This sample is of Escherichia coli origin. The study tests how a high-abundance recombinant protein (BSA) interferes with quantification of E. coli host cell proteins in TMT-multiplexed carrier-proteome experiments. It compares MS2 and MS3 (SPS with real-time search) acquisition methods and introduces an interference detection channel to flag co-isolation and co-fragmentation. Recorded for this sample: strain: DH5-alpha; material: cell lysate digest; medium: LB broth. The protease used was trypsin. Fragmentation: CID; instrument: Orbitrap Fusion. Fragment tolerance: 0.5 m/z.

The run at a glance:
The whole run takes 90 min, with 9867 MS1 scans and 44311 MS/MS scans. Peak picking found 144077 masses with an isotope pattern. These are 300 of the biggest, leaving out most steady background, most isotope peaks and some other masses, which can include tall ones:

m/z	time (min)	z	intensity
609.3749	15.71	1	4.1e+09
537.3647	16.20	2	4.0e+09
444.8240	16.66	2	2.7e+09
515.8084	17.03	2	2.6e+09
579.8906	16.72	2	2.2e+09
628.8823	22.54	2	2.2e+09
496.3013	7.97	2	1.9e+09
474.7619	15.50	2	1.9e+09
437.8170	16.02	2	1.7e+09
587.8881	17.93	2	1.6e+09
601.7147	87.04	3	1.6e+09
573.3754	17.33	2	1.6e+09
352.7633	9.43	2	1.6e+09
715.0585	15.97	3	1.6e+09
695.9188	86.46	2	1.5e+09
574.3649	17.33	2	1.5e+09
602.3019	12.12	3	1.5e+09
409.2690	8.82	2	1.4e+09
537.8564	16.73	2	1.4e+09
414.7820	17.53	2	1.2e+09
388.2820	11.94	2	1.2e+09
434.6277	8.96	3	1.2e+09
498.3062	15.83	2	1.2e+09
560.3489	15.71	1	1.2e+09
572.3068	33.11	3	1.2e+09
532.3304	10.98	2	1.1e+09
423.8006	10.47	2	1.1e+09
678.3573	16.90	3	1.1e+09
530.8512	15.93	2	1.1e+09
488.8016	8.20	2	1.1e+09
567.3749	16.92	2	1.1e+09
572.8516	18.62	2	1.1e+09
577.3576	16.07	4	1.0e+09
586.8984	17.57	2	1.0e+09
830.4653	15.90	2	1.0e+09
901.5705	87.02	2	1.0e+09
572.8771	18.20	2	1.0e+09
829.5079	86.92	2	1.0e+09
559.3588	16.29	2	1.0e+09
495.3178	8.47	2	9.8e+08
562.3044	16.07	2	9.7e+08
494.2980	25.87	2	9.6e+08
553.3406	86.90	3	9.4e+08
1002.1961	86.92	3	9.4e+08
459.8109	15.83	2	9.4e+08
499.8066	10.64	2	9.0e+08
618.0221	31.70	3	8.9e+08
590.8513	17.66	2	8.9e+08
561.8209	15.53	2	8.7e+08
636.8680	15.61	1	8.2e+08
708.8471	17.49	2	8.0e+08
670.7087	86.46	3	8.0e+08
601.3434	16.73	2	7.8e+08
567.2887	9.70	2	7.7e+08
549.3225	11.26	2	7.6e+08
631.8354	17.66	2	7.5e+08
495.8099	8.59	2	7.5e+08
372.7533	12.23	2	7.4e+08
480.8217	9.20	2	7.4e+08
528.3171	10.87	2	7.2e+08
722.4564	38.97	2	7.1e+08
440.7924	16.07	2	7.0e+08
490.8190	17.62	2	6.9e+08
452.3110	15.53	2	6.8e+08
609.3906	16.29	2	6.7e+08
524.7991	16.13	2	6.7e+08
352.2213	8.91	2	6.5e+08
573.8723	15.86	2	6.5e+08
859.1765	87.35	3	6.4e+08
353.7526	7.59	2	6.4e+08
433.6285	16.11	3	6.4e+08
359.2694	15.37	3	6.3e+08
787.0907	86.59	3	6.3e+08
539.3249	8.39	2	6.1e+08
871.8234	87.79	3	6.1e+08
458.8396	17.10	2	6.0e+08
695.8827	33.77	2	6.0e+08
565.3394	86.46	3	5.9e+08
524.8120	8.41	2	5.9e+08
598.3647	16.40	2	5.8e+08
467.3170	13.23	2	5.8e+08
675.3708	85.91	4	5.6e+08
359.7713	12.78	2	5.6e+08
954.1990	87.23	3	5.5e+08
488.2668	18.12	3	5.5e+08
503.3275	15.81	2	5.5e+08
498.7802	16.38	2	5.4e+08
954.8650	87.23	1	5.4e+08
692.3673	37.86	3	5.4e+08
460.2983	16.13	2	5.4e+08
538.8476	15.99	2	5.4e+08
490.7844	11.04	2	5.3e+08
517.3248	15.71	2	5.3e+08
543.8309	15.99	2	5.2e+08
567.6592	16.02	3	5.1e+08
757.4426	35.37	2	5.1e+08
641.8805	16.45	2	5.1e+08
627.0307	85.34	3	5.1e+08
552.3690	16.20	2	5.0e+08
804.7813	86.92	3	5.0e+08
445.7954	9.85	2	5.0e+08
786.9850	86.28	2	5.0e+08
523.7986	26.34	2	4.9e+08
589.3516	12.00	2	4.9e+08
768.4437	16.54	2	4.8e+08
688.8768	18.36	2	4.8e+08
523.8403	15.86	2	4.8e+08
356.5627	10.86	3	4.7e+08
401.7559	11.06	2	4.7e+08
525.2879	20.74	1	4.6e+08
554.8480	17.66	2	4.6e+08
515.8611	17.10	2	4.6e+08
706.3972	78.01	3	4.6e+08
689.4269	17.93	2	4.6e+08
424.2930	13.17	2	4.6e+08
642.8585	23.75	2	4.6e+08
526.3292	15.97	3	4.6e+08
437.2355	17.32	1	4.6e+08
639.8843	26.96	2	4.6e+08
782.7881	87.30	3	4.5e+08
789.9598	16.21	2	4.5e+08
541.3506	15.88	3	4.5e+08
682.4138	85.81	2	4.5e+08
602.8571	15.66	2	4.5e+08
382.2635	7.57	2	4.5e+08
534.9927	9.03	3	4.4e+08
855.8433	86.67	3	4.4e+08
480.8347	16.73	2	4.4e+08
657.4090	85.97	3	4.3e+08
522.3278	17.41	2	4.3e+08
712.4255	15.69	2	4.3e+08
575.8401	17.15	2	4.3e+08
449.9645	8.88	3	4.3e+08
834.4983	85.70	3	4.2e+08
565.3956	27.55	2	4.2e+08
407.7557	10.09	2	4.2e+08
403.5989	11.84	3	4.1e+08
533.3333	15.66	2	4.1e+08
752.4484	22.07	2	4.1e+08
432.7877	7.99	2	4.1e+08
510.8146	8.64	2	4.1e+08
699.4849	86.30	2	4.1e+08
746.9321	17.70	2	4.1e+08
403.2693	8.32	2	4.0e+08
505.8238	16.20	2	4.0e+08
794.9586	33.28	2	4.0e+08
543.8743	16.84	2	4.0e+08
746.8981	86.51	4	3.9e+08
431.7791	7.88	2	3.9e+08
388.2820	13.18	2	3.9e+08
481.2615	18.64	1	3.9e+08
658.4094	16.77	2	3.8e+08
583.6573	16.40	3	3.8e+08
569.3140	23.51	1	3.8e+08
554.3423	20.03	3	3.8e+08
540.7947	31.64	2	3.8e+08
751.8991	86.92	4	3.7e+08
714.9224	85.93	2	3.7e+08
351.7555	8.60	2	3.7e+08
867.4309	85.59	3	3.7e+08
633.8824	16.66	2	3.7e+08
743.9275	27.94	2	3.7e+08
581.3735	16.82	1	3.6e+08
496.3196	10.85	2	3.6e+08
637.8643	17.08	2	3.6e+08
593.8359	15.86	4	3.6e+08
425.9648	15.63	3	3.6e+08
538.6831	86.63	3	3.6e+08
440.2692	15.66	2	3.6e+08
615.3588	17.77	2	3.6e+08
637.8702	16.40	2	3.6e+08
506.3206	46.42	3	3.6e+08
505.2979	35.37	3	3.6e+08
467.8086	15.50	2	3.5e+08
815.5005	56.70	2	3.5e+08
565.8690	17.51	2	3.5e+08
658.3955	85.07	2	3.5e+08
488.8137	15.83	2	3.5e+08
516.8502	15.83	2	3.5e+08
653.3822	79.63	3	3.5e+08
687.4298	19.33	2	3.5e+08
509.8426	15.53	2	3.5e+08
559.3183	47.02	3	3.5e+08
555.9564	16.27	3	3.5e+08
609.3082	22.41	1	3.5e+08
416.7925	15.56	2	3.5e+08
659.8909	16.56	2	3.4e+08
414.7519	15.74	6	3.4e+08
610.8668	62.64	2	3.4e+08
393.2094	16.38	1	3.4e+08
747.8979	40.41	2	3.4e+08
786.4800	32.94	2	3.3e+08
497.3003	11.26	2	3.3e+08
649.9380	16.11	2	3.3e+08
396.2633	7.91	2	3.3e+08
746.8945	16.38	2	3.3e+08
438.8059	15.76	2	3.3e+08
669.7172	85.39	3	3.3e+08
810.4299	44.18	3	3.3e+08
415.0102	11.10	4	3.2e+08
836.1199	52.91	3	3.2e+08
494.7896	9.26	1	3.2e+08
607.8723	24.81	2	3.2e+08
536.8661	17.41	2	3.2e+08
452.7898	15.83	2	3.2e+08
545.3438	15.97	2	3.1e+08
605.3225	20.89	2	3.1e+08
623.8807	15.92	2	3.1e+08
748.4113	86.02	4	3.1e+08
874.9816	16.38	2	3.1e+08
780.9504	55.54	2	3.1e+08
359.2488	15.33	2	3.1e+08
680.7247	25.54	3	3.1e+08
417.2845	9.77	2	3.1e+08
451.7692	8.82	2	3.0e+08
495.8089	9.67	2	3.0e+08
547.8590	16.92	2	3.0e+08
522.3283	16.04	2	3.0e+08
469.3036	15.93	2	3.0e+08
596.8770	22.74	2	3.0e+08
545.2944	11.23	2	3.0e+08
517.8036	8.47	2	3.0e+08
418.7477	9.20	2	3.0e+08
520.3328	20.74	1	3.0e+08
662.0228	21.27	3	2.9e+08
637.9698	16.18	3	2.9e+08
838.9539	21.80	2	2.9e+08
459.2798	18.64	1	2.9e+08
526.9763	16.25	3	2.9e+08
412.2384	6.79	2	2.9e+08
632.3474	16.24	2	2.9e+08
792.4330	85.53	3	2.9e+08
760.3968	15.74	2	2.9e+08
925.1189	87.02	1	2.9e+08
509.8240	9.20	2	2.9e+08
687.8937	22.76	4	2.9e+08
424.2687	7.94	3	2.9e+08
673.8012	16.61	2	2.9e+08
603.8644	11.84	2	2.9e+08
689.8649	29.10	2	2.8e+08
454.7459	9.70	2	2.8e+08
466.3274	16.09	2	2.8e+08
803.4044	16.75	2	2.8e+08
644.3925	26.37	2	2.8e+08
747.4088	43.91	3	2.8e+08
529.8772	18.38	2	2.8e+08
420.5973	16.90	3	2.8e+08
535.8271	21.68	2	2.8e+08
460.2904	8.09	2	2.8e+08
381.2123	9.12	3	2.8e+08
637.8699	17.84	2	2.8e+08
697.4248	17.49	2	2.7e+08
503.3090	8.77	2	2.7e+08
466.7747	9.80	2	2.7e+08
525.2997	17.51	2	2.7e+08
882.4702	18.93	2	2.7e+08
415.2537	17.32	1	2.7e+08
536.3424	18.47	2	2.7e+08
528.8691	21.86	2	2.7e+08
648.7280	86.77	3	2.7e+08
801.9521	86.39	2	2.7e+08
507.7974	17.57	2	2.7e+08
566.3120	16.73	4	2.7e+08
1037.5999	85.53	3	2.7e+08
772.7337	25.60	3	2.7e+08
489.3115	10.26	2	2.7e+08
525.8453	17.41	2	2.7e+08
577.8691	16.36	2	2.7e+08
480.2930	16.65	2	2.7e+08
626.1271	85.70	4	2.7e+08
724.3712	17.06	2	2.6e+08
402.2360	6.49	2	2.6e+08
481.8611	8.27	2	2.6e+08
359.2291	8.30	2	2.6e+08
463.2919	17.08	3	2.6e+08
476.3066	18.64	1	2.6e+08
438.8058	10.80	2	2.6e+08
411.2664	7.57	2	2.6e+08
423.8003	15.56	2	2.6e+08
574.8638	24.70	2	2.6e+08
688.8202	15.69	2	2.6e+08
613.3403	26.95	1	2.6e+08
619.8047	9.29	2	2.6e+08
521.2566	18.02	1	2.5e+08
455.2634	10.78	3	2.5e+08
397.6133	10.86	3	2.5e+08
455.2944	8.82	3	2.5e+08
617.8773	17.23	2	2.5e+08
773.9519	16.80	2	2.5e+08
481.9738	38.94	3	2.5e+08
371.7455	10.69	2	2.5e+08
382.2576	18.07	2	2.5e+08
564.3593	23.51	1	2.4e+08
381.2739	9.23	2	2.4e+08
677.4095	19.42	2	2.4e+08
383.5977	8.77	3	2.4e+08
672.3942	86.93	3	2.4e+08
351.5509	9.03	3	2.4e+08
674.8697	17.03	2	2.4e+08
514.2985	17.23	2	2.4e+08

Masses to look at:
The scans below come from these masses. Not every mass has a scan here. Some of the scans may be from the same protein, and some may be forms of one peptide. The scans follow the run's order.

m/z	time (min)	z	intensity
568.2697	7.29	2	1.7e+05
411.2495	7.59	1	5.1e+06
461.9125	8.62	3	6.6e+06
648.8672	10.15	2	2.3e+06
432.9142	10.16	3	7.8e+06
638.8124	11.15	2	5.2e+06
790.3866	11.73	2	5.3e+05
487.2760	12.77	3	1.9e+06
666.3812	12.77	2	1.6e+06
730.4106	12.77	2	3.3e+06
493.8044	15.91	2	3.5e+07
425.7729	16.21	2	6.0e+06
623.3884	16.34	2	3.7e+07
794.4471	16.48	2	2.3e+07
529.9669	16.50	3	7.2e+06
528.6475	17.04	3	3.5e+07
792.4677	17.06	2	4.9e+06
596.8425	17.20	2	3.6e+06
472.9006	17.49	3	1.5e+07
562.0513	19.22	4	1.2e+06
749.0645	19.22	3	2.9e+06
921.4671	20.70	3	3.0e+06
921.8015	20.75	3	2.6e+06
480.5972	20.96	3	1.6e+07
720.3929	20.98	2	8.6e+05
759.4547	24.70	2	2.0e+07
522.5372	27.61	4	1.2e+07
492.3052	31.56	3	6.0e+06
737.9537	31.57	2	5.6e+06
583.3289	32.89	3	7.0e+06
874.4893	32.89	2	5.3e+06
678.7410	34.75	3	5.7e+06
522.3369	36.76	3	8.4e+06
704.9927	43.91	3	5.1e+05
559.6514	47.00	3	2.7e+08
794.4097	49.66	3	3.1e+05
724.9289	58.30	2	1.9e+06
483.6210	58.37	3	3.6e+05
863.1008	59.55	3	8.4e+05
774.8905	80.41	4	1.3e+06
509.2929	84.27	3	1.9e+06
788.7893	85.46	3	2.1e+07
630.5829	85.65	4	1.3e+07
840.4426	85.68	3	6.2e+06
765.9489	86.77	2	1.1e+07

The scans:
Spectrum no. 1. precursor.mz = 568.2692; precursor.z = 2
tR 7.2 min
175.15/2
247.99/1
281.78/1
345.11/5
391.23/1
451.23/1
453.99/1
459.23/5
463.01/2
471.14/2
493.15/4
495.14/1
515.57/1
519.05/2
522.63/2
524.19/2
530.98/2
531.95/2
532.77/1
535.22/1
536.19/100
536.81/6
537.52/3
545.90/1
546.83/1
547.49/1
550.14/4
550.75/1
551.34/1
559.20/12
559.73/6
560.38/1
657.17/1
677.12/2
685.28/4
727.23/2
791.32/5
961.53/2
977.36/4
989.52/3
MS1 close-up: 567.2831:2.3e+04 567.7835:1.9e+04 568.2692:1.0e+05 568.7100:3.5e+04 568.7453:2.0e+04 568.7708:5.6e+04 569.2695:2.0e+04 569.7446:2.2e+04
Assignments: y1+ 175.15 | b1+ 345.11 | y3+ 451.23 | b2+ 459.23 | precursor-H2O++ 559.20 | b4+ 685.28 | y6+ 791.32 | b6+ 961.53
Peptide: [+229.1629]-DNPEM[+15.9949]ER
Posterior probability: 50%
Protein: Phosphoribosylformylglycinamidine synthase (purL, Q8XA46), if the peptide is right

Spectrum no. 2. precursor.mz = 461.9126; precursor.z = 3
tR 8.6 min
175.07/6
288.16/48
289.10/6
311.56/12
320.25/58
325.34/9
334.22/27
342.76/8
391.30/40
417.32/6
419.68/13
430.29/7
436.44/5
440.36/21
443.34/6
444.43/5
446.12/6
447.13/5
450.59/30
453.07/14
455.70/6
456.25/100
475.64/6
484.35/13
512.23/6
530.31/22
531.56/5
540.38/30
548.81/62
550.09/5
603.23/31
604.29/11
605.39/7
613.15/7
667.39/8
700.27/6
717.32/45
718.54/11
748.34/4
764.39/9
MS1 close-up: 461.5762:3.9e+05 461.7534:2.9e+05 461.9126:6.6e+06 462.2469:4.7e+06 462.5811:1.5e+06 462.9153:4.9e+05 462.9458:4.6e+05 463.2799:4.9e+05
Assignments: y1+ 175.07 | y2+ 288.16 | b4-H2O++ 325.34 | b4++ 334.22 | b5++ 391.30 | y3+ 417.32 | b6++ 419.68 | b2+ 443.34 | precursor-H2O+++ 456.25 | b7++ 484.35 | b3-H2O+ 512.23 | b3+ 530.31 | b8++ 548.81 | y5+ 603.23 | y5+ 13C 604.29 | b4+ 667.39 | y6-NH3+ 700.27 | y6+ 717.32 | b5-NH3+ 764.39
Peptide: [+229.1629]-VNSHNGEELR
Posterior probability: 99%
Protein: Phosphoribosylformylglycinamidine synthase (purL, Q8XA46)

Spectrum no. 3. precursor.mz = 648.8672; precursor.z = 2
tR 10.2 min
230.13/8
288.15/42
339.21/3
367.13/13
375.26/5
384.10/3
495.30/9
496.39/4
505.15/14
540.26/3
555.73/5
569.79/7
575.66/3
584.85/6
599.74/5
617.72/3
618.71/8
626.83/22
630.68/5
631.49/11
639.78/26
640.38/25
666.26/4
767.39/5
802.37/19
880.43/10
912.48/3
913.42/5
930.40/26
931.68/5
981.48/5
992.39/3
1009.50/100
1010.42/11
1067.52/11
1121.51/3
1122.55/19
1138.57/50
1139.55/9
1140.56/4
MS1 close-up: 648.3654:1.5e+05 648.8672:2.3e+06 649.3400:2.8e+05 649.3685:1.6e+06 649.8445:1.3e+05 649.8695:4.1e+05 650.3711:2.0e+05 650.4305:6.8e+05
Assignments: y2+ 288.15 | a1+ 339.21 | b1+ 367.13 | b2+ 495.30 | b2+ 13C 496.39 | b7++ 505.15 | y5+ 631.49 | precursor-H2O++ 639.78 | b4+ 666.26 | b5+ 767.39 | y7+ 802.37 | b6+ 880.43 | y8-H2O+ 912.48 | y8-NH3+ 913.42 | y8+ 930.40 | a7+ 981.48 | b7-NH3+ 992.39 | b7+ 1009.50 | b7+ 13C 1010.42 | b8+ 1122.55
Peptide: [+229.1629]-HQGNTIEIR
Posterior probability: 99%
Protein: D-ribose pyranase (rbsD, Q8XAW8)

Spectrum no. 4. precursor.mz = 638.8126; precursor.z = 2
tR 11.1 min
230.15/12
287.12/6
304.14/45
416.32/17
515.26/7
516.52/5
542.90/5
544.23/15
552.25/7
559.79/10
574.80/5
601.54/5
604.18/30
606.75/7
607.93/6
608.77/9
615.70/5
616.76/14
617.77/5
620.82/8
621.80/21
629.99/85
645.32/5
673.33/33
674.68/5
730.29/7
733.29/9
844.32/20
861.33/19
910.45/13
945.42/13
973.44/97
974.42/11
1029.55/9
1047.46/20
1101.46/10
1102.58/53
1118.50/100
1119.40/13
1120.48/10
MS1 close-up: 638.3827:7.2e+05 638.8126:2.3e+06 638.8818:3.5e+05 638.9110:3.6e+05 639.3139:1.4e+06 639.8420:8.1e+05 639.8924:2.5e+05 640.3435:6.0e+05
Assignments: y2-NH3+ 287.12 | y2+ 304.14 | b1+ 416.32 | b2+ 544.23 | y5+ 604.18 | precursor-H2O++ 629.99 | a3+ 645.32 | b3+ 673.33 | b4+ 730.29 | y6+ 733.29 | b5+ or y7-NH3+ 844.32 | y7+ 861.33 | a6+ 945.42 | b6+ 973.44 | b6+ 13C 974.42 | b7+ 1102.58
Peptide: [+229.1629]-WQEGNEER
Posterior probability: 99%
Protein: Phosphoribosylformylglycinamidine synthase (purL, Q8XA46)

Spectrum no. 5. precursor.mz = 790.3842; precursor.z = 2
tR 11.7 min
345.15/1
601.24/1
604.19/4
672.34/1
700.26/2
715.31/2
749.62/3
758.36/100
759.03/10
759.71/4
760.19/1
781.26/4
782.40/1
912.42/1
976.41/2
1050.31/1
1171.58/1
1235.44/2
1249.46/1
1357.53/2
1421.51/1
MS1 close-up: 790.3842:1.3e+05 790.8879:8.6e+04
Assignments: b4+ 601.24 | y6+ 604.19 | b5+ 700.26 | precursor-H2O++ 781.26 | b7+ 976.41 | b10+ 1249.46
Peptide: [+229.1629]-DNAAVM[+15.9949]EGSEVGR
Posterior probability: 90%
Protein: Phosphoribosylformylglycinamidine synthase (purL, Q8XA46)

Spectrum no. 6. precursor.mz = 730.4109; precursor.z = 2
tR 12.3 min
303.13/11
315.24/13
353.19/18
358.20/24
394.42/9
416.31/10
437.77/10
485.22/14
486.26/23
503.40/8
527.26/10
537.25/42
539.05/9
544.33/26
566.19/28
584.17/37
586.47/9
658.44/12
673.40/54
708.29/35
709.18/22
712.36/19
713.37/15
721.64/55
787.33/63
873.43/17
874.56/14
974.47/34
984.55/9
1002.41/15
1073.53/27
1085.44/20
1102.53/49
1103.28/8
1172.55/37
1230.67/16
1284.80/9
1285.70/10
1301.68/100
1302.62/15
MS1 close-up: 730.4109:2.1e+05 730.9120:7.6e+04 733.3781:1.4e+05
Assignments: b1+ 358.20 | b2+ 486.26 | y5+ 586.47 | b4+ 658.44 | y6+ 673.40 | precursor-H2O++ 721.64 | b5+ 787.33 | y8+ 873.43 | y9+ 974.47 | b7+ 1002.41 | b8+ 1073.53 | y10-NH3+ 1085.44 | y10+ 1102.53 | b9+ 1172.55 | b10+ 1285.70
Peptide: [+229.1629]-QQTAESQAVIR
Posterior probability: 99%
Protein: D-ribose pyranase (rbsD, Q8XAW8)

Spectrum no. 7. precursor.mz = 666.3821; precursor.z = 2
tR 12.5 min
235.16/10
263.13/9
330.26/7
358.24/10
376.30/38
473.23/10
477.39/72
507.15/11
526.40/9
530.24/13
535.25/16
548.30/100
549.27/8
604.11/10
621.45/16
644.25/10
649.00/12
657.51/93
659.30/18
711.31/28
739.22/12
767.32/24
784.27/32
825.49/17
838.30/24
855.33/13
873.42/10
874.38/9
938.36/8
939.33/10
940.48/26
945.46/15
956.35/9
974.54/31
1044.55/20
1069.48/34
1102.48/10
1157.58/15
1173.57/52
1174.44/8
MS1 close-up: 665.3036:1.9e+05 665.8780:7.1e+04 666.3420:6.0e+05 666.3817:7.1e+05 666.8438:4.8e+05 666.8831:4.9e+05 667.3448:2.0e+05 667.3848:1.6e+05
Compared with scan 6, this peptide measures about 128.06 Da lighter. The two peak together, so the shorter may have broken off the longer in the ion source. Recurring here: scan 6's b1+, y8+ and y9+. Shifted by that mass: that scan's b4+ to 530.24 (b3+ here), b5+ to 659.30 (b4+ here), b8+ to 945.46 (b7+ here), b9+ to 1044.55 (b8+ here), b10+ to 1157.58 (b9+ here).
Assignments: a1+ 330.26 | b1+ 358.24 | b3+ 530.24 | precursor-H2O++ 657.51 | b4+ 659.30 | y8+ 873.42 | b7+ 945.46 | y9+ 974.54 | b8+ 1044.55 | b9+ 1157.58
Peptide: [+229.1629]-QTAESQAVIR
Posterior probability: 99%
Protein: D-ribose pyranase (rbsD, Q8XAW8)

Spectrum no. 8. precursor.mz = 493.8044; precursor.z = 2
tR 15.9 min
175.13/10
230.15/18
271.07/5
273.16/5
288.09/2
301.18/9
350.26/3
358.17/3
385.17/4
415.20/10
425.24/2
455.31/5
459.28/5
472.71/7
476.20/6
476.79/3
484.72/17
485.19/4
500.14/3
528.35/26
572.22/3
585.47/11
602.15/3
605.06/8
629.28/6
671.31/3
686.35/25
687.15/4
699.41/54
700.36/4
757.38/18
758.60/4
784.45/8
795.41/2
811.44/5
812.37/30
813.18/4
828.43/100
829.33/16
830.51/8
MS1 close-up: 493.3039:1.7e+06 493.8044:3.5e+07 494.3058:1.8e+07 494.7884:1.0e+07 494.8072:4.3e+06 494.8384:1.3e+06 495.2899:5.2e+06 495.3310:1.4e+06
Assignments: y1+ 175.13 | y4++ 230.15 | a1+ 273.16 | y2+ 288.09 | b1+ 301.18 | b2+ 358.17 | y3-NH3+ 385.17 | b3+ 415.20 | y4+ 459.28 | precursor-H2O++ 484.72 | b4+ 528.35 | b5+ 585.47 | y6+ 629.28 | y7+ 686.35 | y7+ 13C 687.15 | b6+ 699.41 | b6+ 13C 700.36 | a7+ 784.45 | b7-NH3+ 795.41 | b7+ 812.37 | b7+ 13C 813.18
Peptide: [+229.1629]-AGGIGNIR
Posterior probability: 99%
Protein: Phosphoribosylformylglycinamidine synthase (purL, Q8XA46)

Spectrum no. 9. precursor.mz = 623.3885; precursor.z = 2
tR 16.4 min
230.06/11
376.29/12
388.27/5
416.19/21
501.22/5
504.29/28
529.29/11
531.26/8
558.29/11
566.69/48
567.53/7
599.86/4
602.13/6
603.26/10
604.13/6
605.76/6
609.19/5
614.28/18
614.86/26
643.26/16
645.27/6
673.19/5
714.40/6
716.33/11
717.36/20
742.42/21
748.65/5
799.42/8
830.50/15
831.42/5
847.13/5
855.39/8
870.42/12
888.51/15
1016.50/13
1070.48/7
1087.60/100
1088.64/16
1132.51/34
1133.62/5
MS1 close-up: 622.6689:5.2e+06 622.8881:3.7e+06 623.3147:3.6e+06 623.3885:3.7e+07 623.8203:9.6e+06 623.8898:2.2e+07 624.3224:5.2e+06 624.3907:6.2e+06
Assignments: y1+ 376.29 | a2+ 388.27 | b2+ 416.19 | a3+ 501.22 | y3+ 504.29 | b3+ 529.29 | y4+ 603.26 | precursor-H2O++ 614.28 | b4+ 643.26 | a5+ 714.40 | y5+ 717.36 | b5+ 742.42 | b6+ 799.42 | y6+ 830.50 | y6+ 13C 831.42 | b7+ 870.42
Peptide: [+229.1629]-GEINVGAK[+229.1629]
Posterior probability: 99%
Protein: Phosphoribosylformylglycinamidine synthase (purL, Q8XA46)

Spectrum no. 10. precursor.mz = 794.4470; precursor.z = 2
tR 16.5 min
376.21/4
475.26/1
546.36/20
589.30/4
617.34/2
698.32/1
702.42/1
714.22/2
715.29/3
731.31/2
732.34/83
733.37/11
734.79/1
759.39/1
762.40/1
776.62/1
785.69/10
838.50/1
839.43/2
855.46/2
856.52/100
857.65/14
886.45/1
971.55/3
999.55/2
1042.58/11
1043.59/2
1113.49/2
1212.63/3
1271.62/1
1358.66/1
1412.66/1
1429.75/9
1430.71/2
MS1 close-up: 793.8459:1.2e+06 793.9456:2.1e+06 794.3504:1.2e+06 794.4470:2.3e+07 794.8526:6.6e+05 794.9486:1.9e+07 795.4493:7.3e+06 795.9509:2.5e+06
Assignments: y1+ 376.21 | b3+ 546.36 | b4+ 617.34 | y4+ 702.42 | b5-NH3+ 715.29 | b5+ 732.34 | b5+ 13C 733.37 | precursor-H2O++ 785.69 | y6-NH3+ 839.43 | y6+ 856.52 | y6+ 13C 857.65 | y7+ 971.55 | y8+ 1042.58 | y8+ 13C 1043.59 | b9+ 1113.49 | b10+ 1212.63
Peptide: [+229.1629]-SNDADPGLNVK[+229.1629]
Posterior probability: 99%
Protein: Phosphoribosylformylglycinamidine synthase (purL, Q8XA46)

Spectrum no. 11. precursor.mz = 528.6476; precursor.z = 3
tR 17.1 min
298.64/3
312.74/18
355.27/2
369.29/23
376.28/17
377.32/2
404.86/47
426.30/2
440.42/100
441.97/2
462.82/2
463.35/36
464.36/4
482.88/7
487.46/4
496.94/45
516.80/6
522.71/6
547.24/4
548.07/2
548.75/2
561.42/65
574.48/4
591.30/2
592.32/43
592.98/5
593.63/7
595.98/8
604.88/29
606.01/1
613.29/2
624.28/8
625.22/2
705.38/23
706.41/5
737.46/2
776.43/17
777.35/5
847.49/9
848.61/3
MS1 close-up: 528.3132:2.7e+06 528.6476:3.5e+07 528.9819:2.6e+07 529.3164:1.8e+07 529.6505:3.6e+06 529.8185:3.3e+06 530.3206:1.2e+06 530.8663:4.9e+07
Assignments: b4++ 312.74 | b5++ 369.29 | y1+ 376.28 | y1+ 13C 377.32 | b6++ 404.86 | b7++ 440.42 | y2+ 463.35 | y2+ 13C 464.36 | b8++ 496.94 | b9++ 561.42 | y3+ 592.32 | b10++ 604.88 | b4+ 624.28 | b4+ 13C 625.22 | y4+ 705.38 | y4+ 13C 706.41 | b5+ 737.46 | y5+ 776.43 | y5+ 13C 777.35 | y6+ 847.49 | y6+ 13C 848.61
Peptide: [+229.1629]-DAAHLAALESK[+229.1629]
Posterior probability: 99%
Protein: Phosphoribosylformylglycinamidine synthase (purL, Q8XA46)

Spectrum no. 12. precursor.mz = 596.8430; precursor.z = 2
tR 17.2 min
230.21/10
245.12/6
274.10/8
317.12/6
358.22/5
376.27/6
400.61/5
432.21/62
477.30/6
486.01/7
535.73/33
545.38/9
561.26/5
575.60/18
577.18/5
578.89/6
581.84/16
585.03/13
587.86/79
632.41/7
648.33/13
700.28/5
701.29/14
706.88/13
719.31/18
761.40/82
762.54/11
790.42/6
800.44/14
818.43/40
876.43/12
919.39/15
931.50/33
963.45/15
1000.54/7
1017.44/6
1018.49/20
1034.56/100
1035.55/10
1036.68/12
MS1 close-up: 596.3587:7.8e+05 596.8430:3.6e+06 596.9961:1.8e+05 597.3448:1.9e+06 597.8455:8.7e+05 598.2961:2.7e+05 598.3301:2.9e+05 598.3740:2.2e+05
Assignments: y2-NH3+ 245.12 | b1+ 317.12 | y3-NH3+ 358.22 | b2+ 432.21 | b3+ 545.38 | y5+ 561.26 | precursor-H2O++ 587.86 | b4+ 632.41 | y6+ 648.33 | b5-H2O+ 701.29 | b5+ 719.31 | y7+ 761.40 | y7+ 13C 762.54 | a6+ 790.42 | b6-H2O+ 800.44 | b6+ 818.43 | y8+ 876.43 | b7+ 931.50 | b8-H2O+ 1000.54 | b8+ 1018.49
Peptide: [+229.1629]-SDISSVISR
Posterior probability: 99%
Protein: D-ribose pyranase (rbsD, Q8XAW8)

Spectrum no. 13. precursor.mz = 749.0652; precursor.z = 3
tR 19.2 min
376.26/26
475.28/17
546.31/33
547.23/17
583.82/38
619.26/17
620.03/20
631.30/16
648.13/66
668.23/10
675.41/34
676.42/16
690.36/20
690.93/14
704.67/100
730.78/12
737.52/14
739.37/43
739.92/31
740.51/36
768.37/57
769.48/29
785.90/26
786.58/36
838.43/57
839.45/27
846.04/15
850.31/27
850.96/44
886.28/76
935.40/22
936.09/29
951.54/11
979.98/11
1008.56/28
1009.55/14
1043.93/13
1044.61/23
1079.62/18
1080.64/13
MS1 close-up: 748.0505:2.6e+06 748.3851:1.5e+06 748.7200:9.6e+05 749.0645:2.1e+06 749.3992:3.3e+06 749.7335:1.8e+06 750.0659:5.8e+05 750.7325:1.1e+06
Assignments: y1+ 376.26 | y2+ 475.28 | y3+ 546.31 | b10++ 583.82 | b11++ 619.26 | b5+ 631.30 | b12++ 648.13 | y4+ 675.41 | y4+ 13C 676.42 | y11++ 690.93 | b13++ 704.67 | y12++ 739.37 | b6+ 768.37 | b6+ 13C 769.48 | b14++ 785.90 | y5+ 838.43 | y5+ 13C 839.45 | b15++ 850.31 | b16++ 886.28 | b17++ 935.40 | y6+ 951.54 | y7+ 1008.56 | y7+ 13C 1009.55 | y8+ 1079.62 | y8+ 13C 1080.64
Peptide: [+229.1629]-MAAAGHPGEDAGLYEAVK[+229.1629]
Posterior probability: 99%
Protein: Phosphoribosylformylglycinamidine synthase (purL, Q8XA46)

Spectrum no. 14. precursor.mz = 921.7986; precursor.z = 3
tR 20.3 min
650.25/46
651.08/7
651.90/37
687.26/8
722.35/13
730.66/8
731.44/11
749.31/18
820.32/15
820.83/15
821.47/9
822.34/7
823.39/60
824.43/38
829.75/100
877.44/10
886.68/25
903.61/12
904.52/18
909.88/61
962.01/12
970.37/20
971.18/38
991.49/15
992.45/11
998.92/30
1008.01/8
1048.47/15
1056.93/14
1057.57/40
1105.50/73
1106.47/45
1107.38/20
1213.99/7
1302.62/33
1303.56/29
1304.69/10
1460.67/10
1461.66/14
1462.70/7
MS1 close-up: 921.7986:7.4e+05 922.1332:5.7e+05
Assignments: y6+ 650.25 | y6+ 13C 651.08 | y13++ 651.90 | b12-H2O++ 722.35 | b12++ 731.44 | y7+ 749.31 | y8+ 820.32 | y17-H2O++ 820.83 | b5+ 823.39 | b5+ 13C 824.43 | y17++ 829.75 | y18++ 886.68 | y20-H2O++ 962.01 | y20++ 971.18 | b7+ 991.49 | b7+ 13C 992.45 | b18-H2O++ 998.92 | b18++ 1008.01 | b19-H2O++ 1048.47 | b19++ 1057.57 | b8+ 1105.50 | b8+ 13C 1106.47 | b22-H2O++ 1213.99 | y13+ 1302.62 | y13+ 13C 1303.56 | b12+ 1461.66 | b12+ 13C 1462.70
Peptide: [+229.1629]-VTETYPANPN[+0.9840]GSPNGITAVTTESGR
Posterior probability: 55%
Not ruled out: [+229.1629]-VTETYPANPNGSPN[+0.9840]GITAVTTESGR (15%); [+229.1629]-VTETYPAN[+0.9840]PNGSPNGITAVTTESGR (5%)
These differ only in where the modification sits.
Protein: Phosphoribosylformylglycinamidine synthase (purL, Q8XA46), if the peptide is right

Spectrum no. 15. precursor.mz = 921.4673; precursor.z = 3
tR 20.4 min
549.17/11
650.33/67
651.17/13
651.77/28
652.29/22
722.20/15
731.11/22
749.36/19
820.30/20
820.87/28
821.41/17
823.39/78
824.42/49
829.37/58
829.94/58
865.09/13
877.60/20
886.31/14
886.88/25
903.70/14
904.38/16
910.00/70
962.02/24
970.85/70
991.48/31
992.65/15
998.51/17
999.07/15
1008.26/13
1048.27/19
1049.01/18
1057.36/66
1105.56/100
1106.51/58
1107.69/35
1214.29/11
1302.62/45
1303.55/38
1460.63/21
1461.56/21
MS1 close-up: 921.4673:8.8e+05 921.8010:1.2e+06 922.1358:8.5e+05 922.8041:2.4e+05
Assignments: y5+ 549.17 | y6+ 650.33 | y6+ 13C 651.17 | y13++ 651.77 | b12++ 731.11 | y7+ 749.36 | y8+ 820.30 | y17-NH3++ or y17-H2O++ 820.87 | b5+ 823.39 | b5+ 13C 824.42 | y17++ 829.37 | b15++ 865.09 | y18-H2O++ 877.60 | y18++ 886.88 | y9-NH3+ 904.38 | y20++ 970.85 | b7+ 991.48 | b7+ 13C 992.65 | b18-H2O++ 998.51 | b19-H2O++ 1048.27 | b19++ 1057.36 | b8+ 1105.56 | b8+ 13C 1106.51 | y13+ 1302.62 | y13+ 13C 1303.55 | b12+ 1460.63 | b12+ 13C 1461.56
Peptide: [+229.1629]-VTETYPANPNGSPNGITAVTTESGR
Posterior probability: 90%
Protein: Phosphoribosylformylglycinamidine synthase (purL, Q8XA46)

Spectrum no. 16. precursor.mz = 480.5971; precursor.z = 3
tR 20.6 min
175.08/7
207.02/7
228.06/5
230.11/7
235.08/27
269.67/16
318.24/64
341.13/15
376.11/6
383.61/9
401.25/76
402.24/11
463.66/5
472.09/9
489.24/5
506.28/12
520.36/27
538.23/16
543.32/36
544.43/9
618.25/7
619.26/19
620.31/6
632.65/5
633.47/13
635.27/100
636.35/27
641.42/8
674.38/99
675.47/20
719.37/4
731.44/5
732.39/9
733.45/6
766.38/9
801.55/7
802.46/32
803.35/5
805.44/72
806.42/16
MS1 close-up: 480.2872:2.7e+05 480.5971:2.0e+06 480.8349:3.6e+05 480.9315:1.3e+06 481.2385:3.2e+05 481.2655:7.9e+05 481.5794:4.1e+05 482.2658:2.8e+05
Assignments: y1+ 175.08 | y4++ 269.67 | y5++ 318.24 | y6++ 383.61 | y3+ 401.25 | b7++ 520.36 | y4+ 538.23 | b3+ 543.32 | b3+ 13C 544.43 | y5-NH3+ 618.25 | b9++ 633.47 | y5+ 635.27 | y5+ 13C 636.35 | b4+ 674.38 | b4+ 13C 675.47 | y6+ 766.38 | b5+ 805.44 | b5+ 13C 806.42
Peptide: [+229.1629]-VTIMMPHPER
Posterior probability: 99%
Protein: Phosphoribosylformylglycinamidine synthase (purL, Q8XA46)

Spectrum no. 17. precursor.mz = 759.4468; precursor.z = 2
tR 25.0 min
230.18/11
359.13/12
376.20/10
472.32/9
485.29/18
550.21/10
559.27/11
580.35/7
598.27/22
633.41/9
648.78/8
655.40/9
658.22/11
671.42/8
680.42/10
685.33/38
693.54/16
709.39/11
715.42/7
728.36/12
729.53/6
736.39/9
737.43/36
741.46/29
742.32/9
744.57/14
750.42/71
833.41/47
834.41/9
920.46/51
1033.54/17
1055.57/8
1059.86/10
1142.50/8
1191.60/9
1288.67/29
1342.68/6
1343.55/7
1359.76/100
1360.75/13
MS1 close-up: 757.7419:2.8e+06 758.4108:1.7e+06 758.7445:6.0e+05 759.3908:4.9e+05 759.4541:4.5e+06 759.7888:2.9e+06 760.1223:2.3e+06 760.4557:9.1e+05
Assignments: y1-NH3+ 359.13 | y1+ 376.20 | b3+ 485.29 | y3+ 550.21 | b4-H2O+ 580.35 | b4+ 598.27 | b5+ 685.33 | y4+ 736.39 | precursor-H2O++ 750.42 | y5+ 833.41 | y5+ 13C 834.41 | y6+ 920.46 | y7+ 1033.54 | b8+ 1055.57 | b9+ 1142.50 | y9+ 1191.60
Peptide: [+229.1629]-PGTISPWSSK[+229.1629]
Posterior probability: 99%
Protein: Phosphoribosylformylglycinamidine synthase (purL, Q8XA46)

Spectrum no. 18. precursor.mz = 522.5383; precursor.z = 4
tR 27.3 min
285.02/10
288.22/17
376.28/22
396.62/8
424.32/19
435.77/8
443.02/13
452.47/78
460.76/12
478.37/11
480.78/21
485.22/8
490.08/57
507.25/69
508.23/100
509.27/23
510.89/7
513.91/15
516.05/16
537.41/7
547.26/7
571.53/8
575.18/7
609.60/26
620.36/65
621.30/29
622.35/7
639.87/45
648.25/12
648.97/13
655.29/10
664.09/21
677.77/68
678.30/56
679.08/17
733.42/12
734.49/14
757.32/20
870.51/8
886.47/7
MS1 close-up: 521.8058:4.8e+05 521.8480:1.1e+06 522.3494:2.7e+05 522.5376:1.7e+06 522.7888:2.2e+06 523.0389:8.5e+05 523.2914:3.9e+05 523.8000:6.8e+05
Assignments: y1+ 376.28 | b4++ 396.62 | y5++ 435.77 | b9+++ 452.47 | b5++ 460.76 | y10+++ 478.37 | b10+++ 490.08 | y2+ 507.25 | b2+ 508.23 | b2+ 13C 509.27 | y7-H2O++ 510.89 | b12+++ 571.53 | b8++ 609.60 | y3+ 620.36 | y3+ 13C 621.30 | y9++ 648.25 | b3+ 655.29 | b9++ 677.77 | y4+ 733.42 | b10++ 734.49 | y5+ 870.51
Peptide: [+229.1629]-YDFHQEPAHILMK[+229.1629]
Posterior probability: 99%
Protein: Phosphoribosylformylglycinamidine synthase (purL, Q8XA46)

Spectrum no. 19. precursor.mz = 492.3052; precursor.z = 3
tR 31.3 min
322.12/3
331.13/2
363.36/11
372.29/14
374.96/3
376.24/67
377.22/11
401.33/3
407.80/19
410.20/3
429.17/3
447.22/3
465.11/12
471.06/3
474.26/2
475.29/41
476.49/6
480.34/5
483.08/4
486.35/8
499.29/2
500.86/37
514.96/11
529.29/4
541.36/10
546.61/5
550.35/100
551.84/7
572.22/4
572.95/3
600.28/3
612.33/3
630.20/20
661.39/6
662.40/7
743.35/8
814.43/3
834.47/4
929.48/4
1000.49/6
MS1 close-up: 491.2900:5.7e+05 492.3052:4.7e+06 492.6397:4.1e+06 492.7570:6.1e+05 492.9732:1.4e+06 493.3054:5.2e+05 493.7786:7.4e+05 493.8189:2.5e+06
Assignments: b5-H2O++ 363.36 | b5++ 372.29 | y1+ 376.24 | y1+ 13C 377.22 | b6++ 407.80 | y2+ 475.29 | b8++ 500.86 | b9-H2O++ 541.36 | b9++ 550.35 | b4-H2O+ 612.33 | b4+ 630.20 | y4+ 661.39 | b5+ 743.35 | b6+ 814.43 | b7+ 929.48 | b8+ 1000.49
Peptide: [+229.1629]-EGITIADAVK[+229.1629]
Posterior probability: 99%
Protein: Phosphoribosylformylglycinamidine synthase (purL, Q8XA46)

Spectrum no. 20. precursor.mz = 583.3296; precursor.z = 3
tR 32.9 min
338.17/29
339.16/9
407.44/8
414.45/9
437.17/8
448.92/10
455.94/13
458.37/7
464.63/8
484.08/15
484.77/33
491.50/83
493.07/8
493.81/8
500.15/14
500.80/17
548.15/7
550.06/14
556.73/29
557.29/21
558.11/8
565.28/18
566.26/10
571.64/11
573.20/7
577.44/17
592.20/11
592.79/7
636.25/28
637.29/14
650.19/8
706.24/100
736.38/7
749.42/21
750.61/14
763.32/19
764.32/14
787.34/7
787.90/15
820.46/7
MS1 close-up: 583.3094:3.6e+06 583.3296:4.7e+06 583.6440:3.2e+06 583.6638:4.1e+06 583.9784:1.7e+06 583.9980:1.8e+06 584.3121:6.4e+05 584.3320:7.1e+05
Assignments: y2+ 338.17 | b7++ 414.45 | y3+ 437.17 | b8-H2O++ 455.94 | b9-H2O++ 491.50 | b9++ 500.15 | b10++ 556.73 | y4+ 565.28 | precursor-H2O+++ 577.44 | b11++ 592.20 | y5+ 636.25 | y5+ 13C 637.29 | b13++ 706.24 | y6+ 749.42 | b14++ 787.90 | y7+ 820.46
Peptide: [+229.1629]-GNNALGATALAQVYR
Posterior probability: 90%
Protein: Phosphoribosylformylglycinamidine synthase (purL, Q8XA46)

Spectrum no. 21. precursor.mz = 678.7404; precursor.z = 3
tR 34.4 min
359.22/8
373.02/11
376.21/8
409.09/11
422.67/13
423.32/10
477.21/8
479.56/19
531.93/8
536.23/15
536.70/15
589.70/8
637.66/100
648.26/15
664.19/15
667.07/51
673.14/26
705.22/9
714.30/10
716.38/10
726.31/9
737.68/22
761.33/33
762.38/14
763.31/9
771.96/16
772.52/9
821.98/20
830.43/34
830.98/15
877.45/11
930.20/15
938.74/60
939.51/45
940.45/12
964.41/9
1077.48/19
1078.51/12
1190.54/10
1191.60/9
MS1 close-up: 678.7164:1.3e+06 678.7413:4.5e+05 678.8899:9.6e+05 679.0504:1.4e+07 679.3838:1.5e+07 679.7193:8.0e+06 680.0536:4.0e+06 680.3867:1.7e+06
Assignments: b4++ 422.67 | b5++ 479.56 | b6++ 536.23 | b8++ 637.66 | y6+ 648.26 | b10++ 737.68 | y7+ 761.33 | y7+ 13C 762.38 | b11-H2O++ 771.96 | b12++ 830.43 | y10+ 1077.48 | y10+ 13C 1078.51 | y11+ 1190.54 | y11+ 13C 1191.60
Peptide: [+229.1629]-K[+229.1629]GTVLNSDISSVISR
Posterior probability: 99%
Protein: D-ribose pyranase (rbsD, Q8XAW8)

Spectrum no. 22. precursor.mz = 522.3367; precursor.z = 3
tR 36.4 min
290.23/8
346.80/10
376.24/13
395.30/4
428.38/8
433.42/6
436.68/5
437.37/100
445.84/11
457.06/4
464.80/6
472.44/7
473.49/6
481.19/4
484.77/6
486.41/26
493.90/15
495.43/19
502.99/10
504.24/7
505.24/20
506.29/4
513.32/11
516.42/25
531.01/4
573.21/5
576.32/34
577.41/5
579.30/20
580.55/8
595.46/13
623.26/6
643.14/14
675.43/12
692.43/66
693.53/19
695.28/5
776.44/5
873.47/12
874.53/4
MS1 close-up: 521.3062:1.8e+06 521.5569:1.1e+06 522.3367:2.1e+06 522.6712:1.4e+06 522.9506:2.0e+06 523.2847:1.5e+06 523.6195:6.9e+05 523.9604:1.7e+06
Assignments: b3++ 290.23 | b4++ 346.80 | y1+ 376.24 | b5++ 395.30 | y6-H2O++ 428.38 | y6++ 437.37 | b6++ 445.84 | y7-H2O++ 484.77 | b7-H2O++ 486.41 | y7++ 493.90 | b7++ 495.43 | y2+ 505.24 | y2+ 13C 506.29 | precursor-H2O+++ 516.42 | b8++ 531.01 | y3+ 576.32 | y3+ 13C 577.41 | b3+ 579.30 | b9++ 595.46 | y4+ 675.43 | b4+ 692.43 | b4+ 13C 693.53 | y5+ 776.44 | y6+ 873.47 | y6+ 13C 874.53
Peptide: [+229.1629]-VLHLPTVAEK[+229.1629]
Posterior probability: 99%
Protein: Phosphoribosylformylglycinamidine synthase (purL, Q8XA46)

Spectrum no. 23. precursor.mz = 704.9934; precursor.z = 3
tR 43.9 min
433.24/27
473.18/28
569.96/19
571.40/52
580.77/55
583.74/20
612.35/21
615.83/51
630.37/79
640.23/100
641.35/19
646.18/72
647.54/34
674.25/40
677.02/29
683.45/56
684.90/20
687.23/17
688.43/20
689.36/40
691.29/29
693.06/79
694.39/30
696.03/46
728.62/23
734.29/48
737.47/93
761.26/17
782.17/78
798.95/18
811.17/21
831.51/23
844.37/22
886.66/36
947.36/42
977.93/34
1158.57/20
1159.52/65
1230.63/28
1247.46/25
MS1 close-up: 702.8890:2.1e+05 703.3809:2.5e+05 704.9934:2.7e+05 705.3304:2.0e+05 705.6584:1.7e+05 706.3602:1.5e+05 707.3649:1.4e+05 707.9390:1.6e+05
Assignments: b7++ 583.74 | b8++ or a3+ 612.35 | b3+ 640.23 | b3+ 13C 641.35 | y5+ 646.18 | b9++ 677.02 | b10++ 734.29 | y12++ or b4+ 737.47 | y6+ 761.26 | b12++ 811.17 | y8+ 947.36 | y10+ 1247.46
Peptide: [+229.1629]-SWHPENWGEDGPWMR
Posterior probability: 99%
Protein: Phosphoribosylformylglycinamidine synthase (purL, Q8XA46)

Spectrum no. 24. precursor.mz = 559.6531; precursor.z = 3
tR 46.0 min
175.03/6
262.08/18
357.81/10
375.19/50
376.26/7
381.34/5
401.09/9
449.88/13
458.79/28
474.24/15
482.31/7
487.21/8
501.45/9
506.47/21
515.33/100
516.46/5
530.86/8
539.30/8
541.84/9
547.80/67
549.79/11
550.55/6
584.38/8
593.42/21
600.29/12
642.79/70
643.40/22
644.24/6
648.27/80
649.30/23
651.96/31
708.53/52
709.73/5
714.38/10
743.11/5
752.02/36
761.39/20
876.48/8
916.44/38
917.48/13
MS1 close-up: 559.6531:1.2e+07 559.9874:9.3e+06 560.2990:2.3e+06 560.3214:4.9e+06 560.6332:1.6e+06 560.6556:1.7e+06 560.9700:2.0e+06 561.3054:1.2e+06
Compared with scan 21, the neutral mass is about 357.26 Da lighter. The peaks in common include scan 21's y6+ and y7+. Moved by the same mass, divided by the ion's charge: scan 21's b6++ to 357.81 (b5++ here), b8++ to 458.79 (b7++ here), b12++ to 651.96 (b11++ here).
Assignments: y1+ 175.03 | y2+ 262.08 | b5++ 357.81 | y3+ 375.19 | y3+ 13C 376.26 | y7++ 381.34 | b7-H2O++ 449.88 | b7++ 458.79 | y4+ 474.24 | y9++ 482.31 | b3+ 487.21 | b8-H2O++ 506.47 | b8++ 515.33 | y10++ 539.30 | b9-H2O++ 549.79 | b10-H2O++ 593.42 | b4+ 600.29 | b11-H2O++ 642.79 | y6+ 648.27 | y6+ 13C 649.30 | b11++ 651.96 | b12++ 708.53 | b5+ 714.38 | b13++ 752.02 | y7+ 761.39 | y8+ 876.48 | b7+ 916.44 | b7+ 13C 917.48
Peptide: [+229.1629]-GTVLNSDISSVISR
Posterior probability: 99%
Protein: D-ribose pyranase (rbsD, Q8XAW8)

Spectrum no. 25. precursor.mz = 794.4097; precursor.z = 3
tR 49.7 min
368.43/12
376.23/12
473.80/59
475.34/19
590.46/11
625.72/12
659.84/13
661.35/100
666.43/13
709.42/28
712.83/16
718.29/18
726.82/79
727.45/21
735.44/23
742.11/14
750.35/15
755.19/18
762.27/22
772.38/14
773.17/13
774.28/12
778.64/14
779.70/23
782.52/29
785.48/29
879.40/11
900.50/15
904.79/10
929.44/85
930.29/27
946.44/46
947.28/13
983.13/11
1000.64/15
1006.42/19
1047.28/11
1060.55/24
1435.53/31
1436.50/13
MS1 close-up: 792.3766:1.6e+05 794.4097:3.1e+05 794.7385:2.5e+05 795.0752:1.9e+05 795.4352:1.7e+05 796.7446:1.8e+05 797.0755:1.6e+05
Assignments: b5++ 376.23 | y6+ 590.46 | b11++ 625.72 | b12++ 661.35 | b13++ 726.82 | b7+ 879.40 | y9+ 929.44 | y9+ 13C 930.29 | b17++ 946.44 | b19++ 1047.28 | y10+ 1060.55
Peptide: [+229.1629]-IHDVGAGGLSNAMPELVSDGGR
Posterior probability: 90%
Protein: Phosphoribosylformylglycinamidine synthase (purL, Q8XA46)

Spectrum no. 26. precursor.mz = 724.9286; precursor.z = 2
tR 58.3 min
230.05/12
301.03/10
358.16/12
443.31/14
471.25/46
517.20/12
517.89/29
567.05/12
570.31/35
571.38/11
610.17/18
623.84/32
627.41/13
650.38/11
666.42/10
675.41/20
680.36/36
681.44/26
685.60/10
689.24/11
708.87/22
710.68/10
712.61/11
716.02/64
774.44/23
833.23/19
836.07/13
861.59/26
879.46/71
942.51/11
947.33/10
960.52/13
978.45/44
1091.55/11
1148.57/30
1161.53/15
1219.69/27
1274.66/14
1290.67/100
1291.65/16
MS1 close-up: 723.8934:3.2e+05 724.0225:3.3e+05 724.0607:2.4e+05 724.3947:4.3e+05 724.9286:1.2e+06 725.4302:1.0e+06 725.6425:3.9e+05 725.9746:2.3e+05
Assignments: b1+ 301.03 | b2+ 358.16 | a3+ 443.31 | b3+ 471.25 | b4+ 570.31 | b4+ 13C 571.38 | b5+ 627.41 | y6+ 675.41 | precursor-H2O++ 716.02 | b6+ 774.44 | b7+ 861.59 | y8+ 879.46 | b8-H2O+ 942.51 | b8+ 960.52 | y9+ 978.45 | y10+ 1091.55 | y11+ 1148.57 | b10+ 1161.53 | b11+ 1274.66
Peptide: [+229.1629]-AGLVGFSVSNLR
Posterior probability: 99%
Protein: Phosphoribosylformylglycinamidine synthase (purL, Q8XA46)

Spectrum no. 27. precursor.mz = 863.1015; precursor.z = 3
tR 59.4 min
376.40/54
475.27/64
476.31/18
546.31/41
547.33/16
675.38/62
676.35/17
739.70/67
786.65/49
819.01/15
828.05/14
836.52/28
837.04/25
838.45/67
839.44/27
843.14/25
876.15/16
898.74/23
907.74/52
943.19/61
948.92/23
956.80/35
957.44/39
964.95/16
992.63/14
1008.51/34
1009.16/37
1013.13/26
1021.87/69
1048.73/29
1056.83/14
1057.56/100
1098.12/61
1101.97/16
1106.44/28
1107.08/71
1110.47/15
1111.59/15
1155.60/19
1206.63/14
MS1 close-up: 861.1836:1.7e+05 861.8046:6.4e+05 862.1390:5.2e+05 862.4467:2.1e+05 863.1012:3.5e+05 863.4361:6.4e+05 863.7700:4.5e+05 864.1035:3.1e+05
Relative to scan 13, the neutral mass is about 342.11 Da heavier. The peaks in common include scan 13's y1+, y2+, y3+, y4+, y5+, y7+ and y12++. Moved by the same mass, divided by the ion's charge: that scan's b6+ to 1110.47 (b11+ here), b12++ to 819.01 (b17++ here), b14++ to 956.80 (b19++ here), b17++ to 1106.44 (b22++ here).
Assignments: y1+ 376.40 | y2+ 475.27 | y2+ 13C 476.31 | y3+ 546.31 | y3+ 13C 547.33 | y4+ 675.38 | y4+ 13C 676.35 | y12++ 739.70 | b17++ 819.01 | y14++ 836.52 | y5+ 838.45 | y5+ 13C 839.44 | y16++ 907.74 | y17++ 943.19 | b19++ 956.80 | y7+ 1008.51 | b20++ 1021.87 | b21++ 1056.83 | y19++ 1101.97 | b22++ 1106.44 | b11+ 1110.47
Peptide: LSANWMAAAGHPGEDAGLYEAVK[+229.1629]
Posterior probability: 99%
Protein: Phosphoribosylformylglycinamidine synthase (purL, Q8XA46)

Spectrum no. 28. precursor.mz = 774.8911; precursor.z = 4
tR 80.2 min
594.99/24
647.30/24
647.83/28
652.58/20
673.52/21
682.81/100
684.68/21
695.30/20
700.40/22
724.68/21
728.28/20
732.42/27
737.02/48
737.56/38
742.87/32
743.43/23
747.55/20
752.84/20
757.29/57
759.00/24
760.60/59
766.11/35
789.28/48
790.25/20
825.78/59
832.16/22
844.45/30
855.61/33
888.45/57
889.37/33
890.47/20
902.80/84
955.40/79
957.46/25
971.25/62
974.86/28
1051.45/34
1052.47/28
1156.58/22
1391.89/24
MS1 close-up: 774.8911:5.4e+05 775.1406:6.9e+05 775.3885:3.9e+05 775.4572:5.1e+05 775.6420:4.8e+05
Assignments: y11++ 594.99 | b10++ 647.30 | b17+++ 682.81 | y13++ 724.68 | y7+ or b12++ 732.42 | b18+++ 737.02 | b13-H2O++ 759.00 | y8+ 789.28 | y8+ 13C 790.25 | b14++ 825.78 | b6+ 844.45 | b22+++ 855.61 | y9+ 888.45 | y9+ 13C 889.37 | y17++ 902.80 | b16++ 955.40 | b7+ 957.46 | y18++ 971.25 | b26+++ 974.86 | y10+ 1051.45 | y10+ 13C 1052.47 | b9+ 1156.58
Peptide: [+229.1629]-EAVESVLAQHGLADC[+57.0215]VHYVGQAVSGDR
Posterior probability: 99%
Protein: Phosphoribosylformylglycinamidine synthase (purL, Q8XA46)

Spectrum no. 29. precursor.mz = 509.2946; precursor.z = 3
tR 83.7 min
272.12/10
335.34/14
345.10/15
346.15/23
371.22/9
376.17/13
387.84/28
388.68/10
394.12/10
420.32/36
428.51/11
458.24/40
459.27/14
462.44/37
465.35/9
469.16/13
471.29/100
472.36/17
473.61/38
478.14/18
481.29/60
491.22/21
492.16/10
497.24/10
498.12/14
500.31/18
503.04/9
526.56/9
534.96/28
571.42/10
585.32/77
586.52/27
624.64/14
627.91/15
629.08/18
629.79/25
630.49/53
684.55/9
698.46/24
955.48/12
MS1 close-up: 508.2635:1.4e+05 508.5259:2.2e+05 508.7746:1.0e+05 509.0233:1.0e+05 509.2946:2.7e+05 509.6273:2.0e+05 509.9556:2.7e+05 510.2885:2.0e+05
Assignments: y2+ 272.12 | y6++ 394.12 | y3+ 458.24 | y3+ 13C 459.27 | y8-H2O++ 462.44 | y8++ 471.29 | b7++ 478.14 | b8++ 534.96 | y4+ 571.42 | b3+ 585.32 | b9++ 627.91 | b7+ 955.48
Peptide: [+229.1629]-ELIPGSELWPR
Posterior probability: 99%
Protein: Phosphoribosylformylglycinamidine synthase (purL, Q8XA46)

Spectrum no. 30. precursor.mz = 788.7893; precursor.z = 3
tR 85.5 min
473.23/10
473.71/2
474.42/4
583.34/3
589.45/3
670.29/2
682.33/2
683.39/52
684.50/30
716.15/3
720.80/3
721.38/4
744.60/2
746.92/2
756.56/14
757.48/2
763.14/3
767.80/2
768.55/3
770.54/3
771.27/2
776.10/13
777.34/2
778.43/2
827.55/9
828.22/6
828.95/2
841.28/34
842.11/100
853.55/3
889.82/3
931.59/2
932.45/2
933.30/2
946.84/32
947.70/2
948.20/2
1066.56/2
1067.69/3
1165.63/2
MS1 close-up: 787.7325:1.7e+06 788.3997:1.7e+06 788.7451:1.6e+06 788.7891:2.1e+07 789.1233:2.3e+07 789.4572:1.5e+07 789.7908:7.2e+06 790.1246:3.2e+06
Assignments: y2+ 473.23 | b9++ 583.34 | y4+ 683.39 | y4+ 13C 684.50 | b11++ 720.80 | b12++ 756.56 | b13-H2O++ 776.10 | y5-H2O+ 778.43 | b14++ 841.28 | y6+ 853.55 | b16++ 946.84 | b8+ 1066.56 | b9+ 1165.63
Peptide: [+229.1629]-LGHTDTLVVC[+57.0215]DAGLPIPK[+229.1629]
Posterior probability: 90%
Protein: D-ribose pyranase (rbsD, Q8XAW8)

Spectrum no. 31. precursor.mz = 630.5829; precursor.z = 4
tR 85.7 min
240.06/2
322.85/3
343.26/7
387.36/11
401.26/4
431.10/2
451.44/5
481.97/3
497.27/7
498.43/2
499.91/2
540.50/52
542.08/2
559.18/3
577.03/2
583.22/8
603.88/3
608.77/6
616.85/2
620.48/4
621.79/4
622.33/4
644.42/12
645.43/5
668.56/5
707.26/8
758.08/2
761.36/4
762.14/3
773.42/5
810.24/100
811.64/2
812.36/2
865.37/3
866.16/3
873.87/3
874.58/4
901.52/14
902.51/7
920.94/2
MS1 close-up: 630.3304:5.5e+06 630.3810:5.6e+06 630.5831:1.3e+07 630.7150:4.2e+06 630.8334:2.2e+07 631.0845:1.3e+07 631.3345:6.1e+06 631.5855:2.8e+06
Assignments: b1+ 343.26 | b5++ 387.36 | y3+ 401.26 | b3+ 497.27 | b3+ 13C 498.43 | y11+++ 540.50 | y8++ 603.88 | b4+ 644.42 | b4+ 13C 645.43 | y9++ 668.56 | y10++ 761.36 | b5+ 773.42 | y11++ 810.24 | y12++ 873.87 | b6+ 901.52 | b6+ 13C 902.51
Peptide: [+229.1629]-IPGFEQPWEEDFGK[+229.1629]PER
Posterior probability: 99%
Protein: Phosphoribosylformylglycinamidine synthase (purL, Q8XA46)

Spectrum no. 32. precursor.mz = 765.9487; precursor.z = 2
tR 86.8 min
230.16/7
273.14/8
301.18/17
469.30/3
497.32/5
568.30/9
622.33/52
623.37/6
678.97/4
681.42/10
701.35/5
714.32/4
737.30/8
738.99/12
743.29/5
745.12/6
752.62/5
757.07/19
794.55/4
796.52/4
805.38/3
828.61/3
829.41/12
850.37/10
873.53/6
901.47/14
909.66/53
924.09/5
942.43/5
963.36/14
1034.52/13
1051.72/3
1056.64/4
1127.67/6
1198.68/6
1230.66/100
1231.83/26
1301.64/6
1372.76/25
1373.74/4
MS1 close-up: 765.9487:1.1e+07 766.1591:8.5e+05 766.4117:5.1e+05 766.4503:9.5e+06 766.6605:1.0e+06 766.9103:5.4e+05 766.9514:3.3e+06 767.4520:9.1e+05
Assignments: a1+ 273.14 | b1+ 301.18 | a3+ 469.30 | b3+ 497.32 | b4+ 568.30 | y6+ 622.33 | y6+ 13C 623.37 | b5+ 681.42 | y7+ 737.30 | precursor-H2O++ 757.07 | b6+ 794.55 | y8+ 850.37 | b7+ 909.66 | y9+ 963.36 | y10+ 1034.52 | b8+ 1056.64 | b9+ 1127.67 | b10+ 1198.68 | y12+ 1230.66 | y12+ 13C 1231.83
Peptide: [+229.1629]-APVALLDFAASAR
Posterior probability: 99%
Protein: Phosphoribosylformylglycinamidine synthase (purL, Q8XA46)

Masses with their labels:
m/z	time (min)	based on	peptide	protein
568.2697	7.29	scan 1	[+229.1629]-DNPEM[+15.9949]ER (uncertain)	purL, if the peptide is right
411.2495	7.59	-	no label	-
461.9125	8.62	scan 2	[+229.1629]-VNSHNGEELR	purL
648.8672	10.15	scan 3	[+229.1629]-HQGNTIEIR	rbsD
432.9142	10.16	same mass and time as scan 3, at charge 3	[+229.1629]-HQGNTIEIR	rbsD
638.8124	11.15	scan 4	[+229.1629]-WQEGNEER	purL
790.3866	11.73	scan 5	[+229.1629]-DNAAVM[+15.9949]EGSEVGR	purL
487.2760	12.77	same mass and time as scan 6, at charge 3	[+229.1629]-QQTAESQAVIR	rbsD
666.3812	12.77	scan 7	[+229.1629]-QTAESQAVIR	rbsD
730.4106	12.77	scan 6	[+229.1629]-QQTAESQAVIR	rbsD
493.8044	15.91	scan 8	[+229.1629]-AGGIGNIR	purL
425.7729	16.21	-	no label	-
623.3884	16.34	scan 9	[+229.1629]-GEINVGAK[+229.1629]	purL
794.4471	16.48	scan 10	[+229.1629]-SNDADPGLNVK[+229.1629]	purL
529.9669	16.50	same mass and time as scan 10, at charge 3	[+229.1629]-SNDADPGLNVK[+229.1629]	purL
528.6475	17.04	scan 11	[+229.1629]-DAAHLAALESK[+229.1629]	purL
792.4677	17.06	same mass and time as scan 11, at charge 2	[+229.1629]-DAAHLAALESK[+229.1629]	purL
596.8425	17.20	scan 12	[+229.1629]-SDISSVISR	rbsD
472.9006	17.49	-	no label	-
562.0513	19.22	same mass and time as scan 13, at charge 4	[+229.1629]-MAAAGHPGEDAGLYEAVK[+229.1629]	purL
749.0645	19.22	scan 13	[+229.1629]-MAAAGHPGEDAGLYEAVK[+229.1629]	purL
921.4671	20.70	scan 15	[+229.1629]-VTETYPANPNGSPNGITAVTTESGR	purL
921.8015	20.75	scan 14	[+229.1629]-VTETYPANPN[+0.9840]GSPNGITAVTTESGR (uncertain)	purL, if the peptide is right
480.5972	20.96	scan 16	[+229.1629]-VTIMMPHPER	purL
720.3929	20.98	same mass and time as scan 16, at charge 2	[+229.1629]-VTIMMPHPER	purL
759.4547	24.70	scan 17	[+229.1629]-PGTISPWSSK[+229.1629]	purL
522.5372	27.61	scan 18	[+229.1629]-YDFHQEPAHILMK[+229.1629]	purL
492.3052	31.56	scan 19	[+229.1629]-EGITIADAVK[+229.1629]	purL
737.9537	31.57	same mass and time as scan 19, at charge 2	[+229.1629]-EGITIADAVK[+229.1629]	purL
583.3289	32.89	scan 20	[+229.1629]-GNNALGATALAQVYR	purL
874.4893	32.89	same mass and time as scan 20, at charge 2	[+229.1629]-GNNALGATALAQVYR	purL
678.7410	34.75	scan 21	[+229.1629]-K[+229.1629]GTVLNSDISSVISR	rbsD
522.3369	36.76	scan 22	[+229.1629]-VLHLPTVAEK[+229.1629]	purL
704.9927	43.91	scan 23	[+229.1629]-SWHPENWGEDGPWMR	purL
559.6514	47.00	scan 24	[+229.1629]-GTVLNSDISSVISR	rbsD
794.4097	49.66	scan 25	[+229.1629]-IHDVGAGGLSNAMPELVSDGGR	purL
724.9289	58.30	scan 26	[+229.1629]-AGLVGFSVSNLR	purL
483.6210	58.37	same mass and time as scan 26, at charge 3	[+229.1629]-AGLVGFSVSNLR	purL
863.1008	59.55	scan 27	LSANWMAAAGHPGEDAGLYEAVK[+229.1629]	purL
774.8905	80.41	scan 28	[+229.1629]-EAVESVLAQHGLADC[+57.0215]VHYVGQAVSGDR	purL
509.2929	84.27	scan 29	[+229.1629]-ELIPGSELWPR	purL
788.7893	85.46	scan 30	[+229.1629]-LGHTDTLVVC[+57.0215]DAGLPIPK[+229.1629]	rbsD
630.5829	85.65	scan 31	[+229.1629]-IPGFEQPWEEDFGK[+229.1629]PER	purL
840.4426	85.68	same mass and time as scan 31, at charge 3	[+229.1629]-IPGFEQPWEEDFGK[+229.1629]PER	purL
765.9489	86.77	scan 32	[+229.1629]-APVALLDFAASAR	purL

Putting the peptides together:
- Scans 2, 4, 5, 8, 9, 10, 11, 13, 15, 16, 17, 18, 19, 20, 22, 23, 25, 26, 27, 28, 29, 31 and 32: 23 peptides of Phosphoribosylformylglycinamidine synthase (purL, Q8XA46). These scans cover residues 81-90, 258-270, 280-292, 330-358, 396-405, 414-421, 428-435, 500-521, 629-638, 640-649, 701-713, 736-758, 785-792, 834-848, 937-963, 1010-1020, 1146-1156, 1205-1215, 1229-1263 and 1271-1285 of its 1295 residues. Scans 1 and 14 may belong here too.
- Scans 3, 6, 7, 12, 21, 24 and 30: 7 peptides of D-ribose pyranase (rbsD, Q8XAW8). These scans cover residues 3-35, 94-102 and 111-121 of its 139 residues.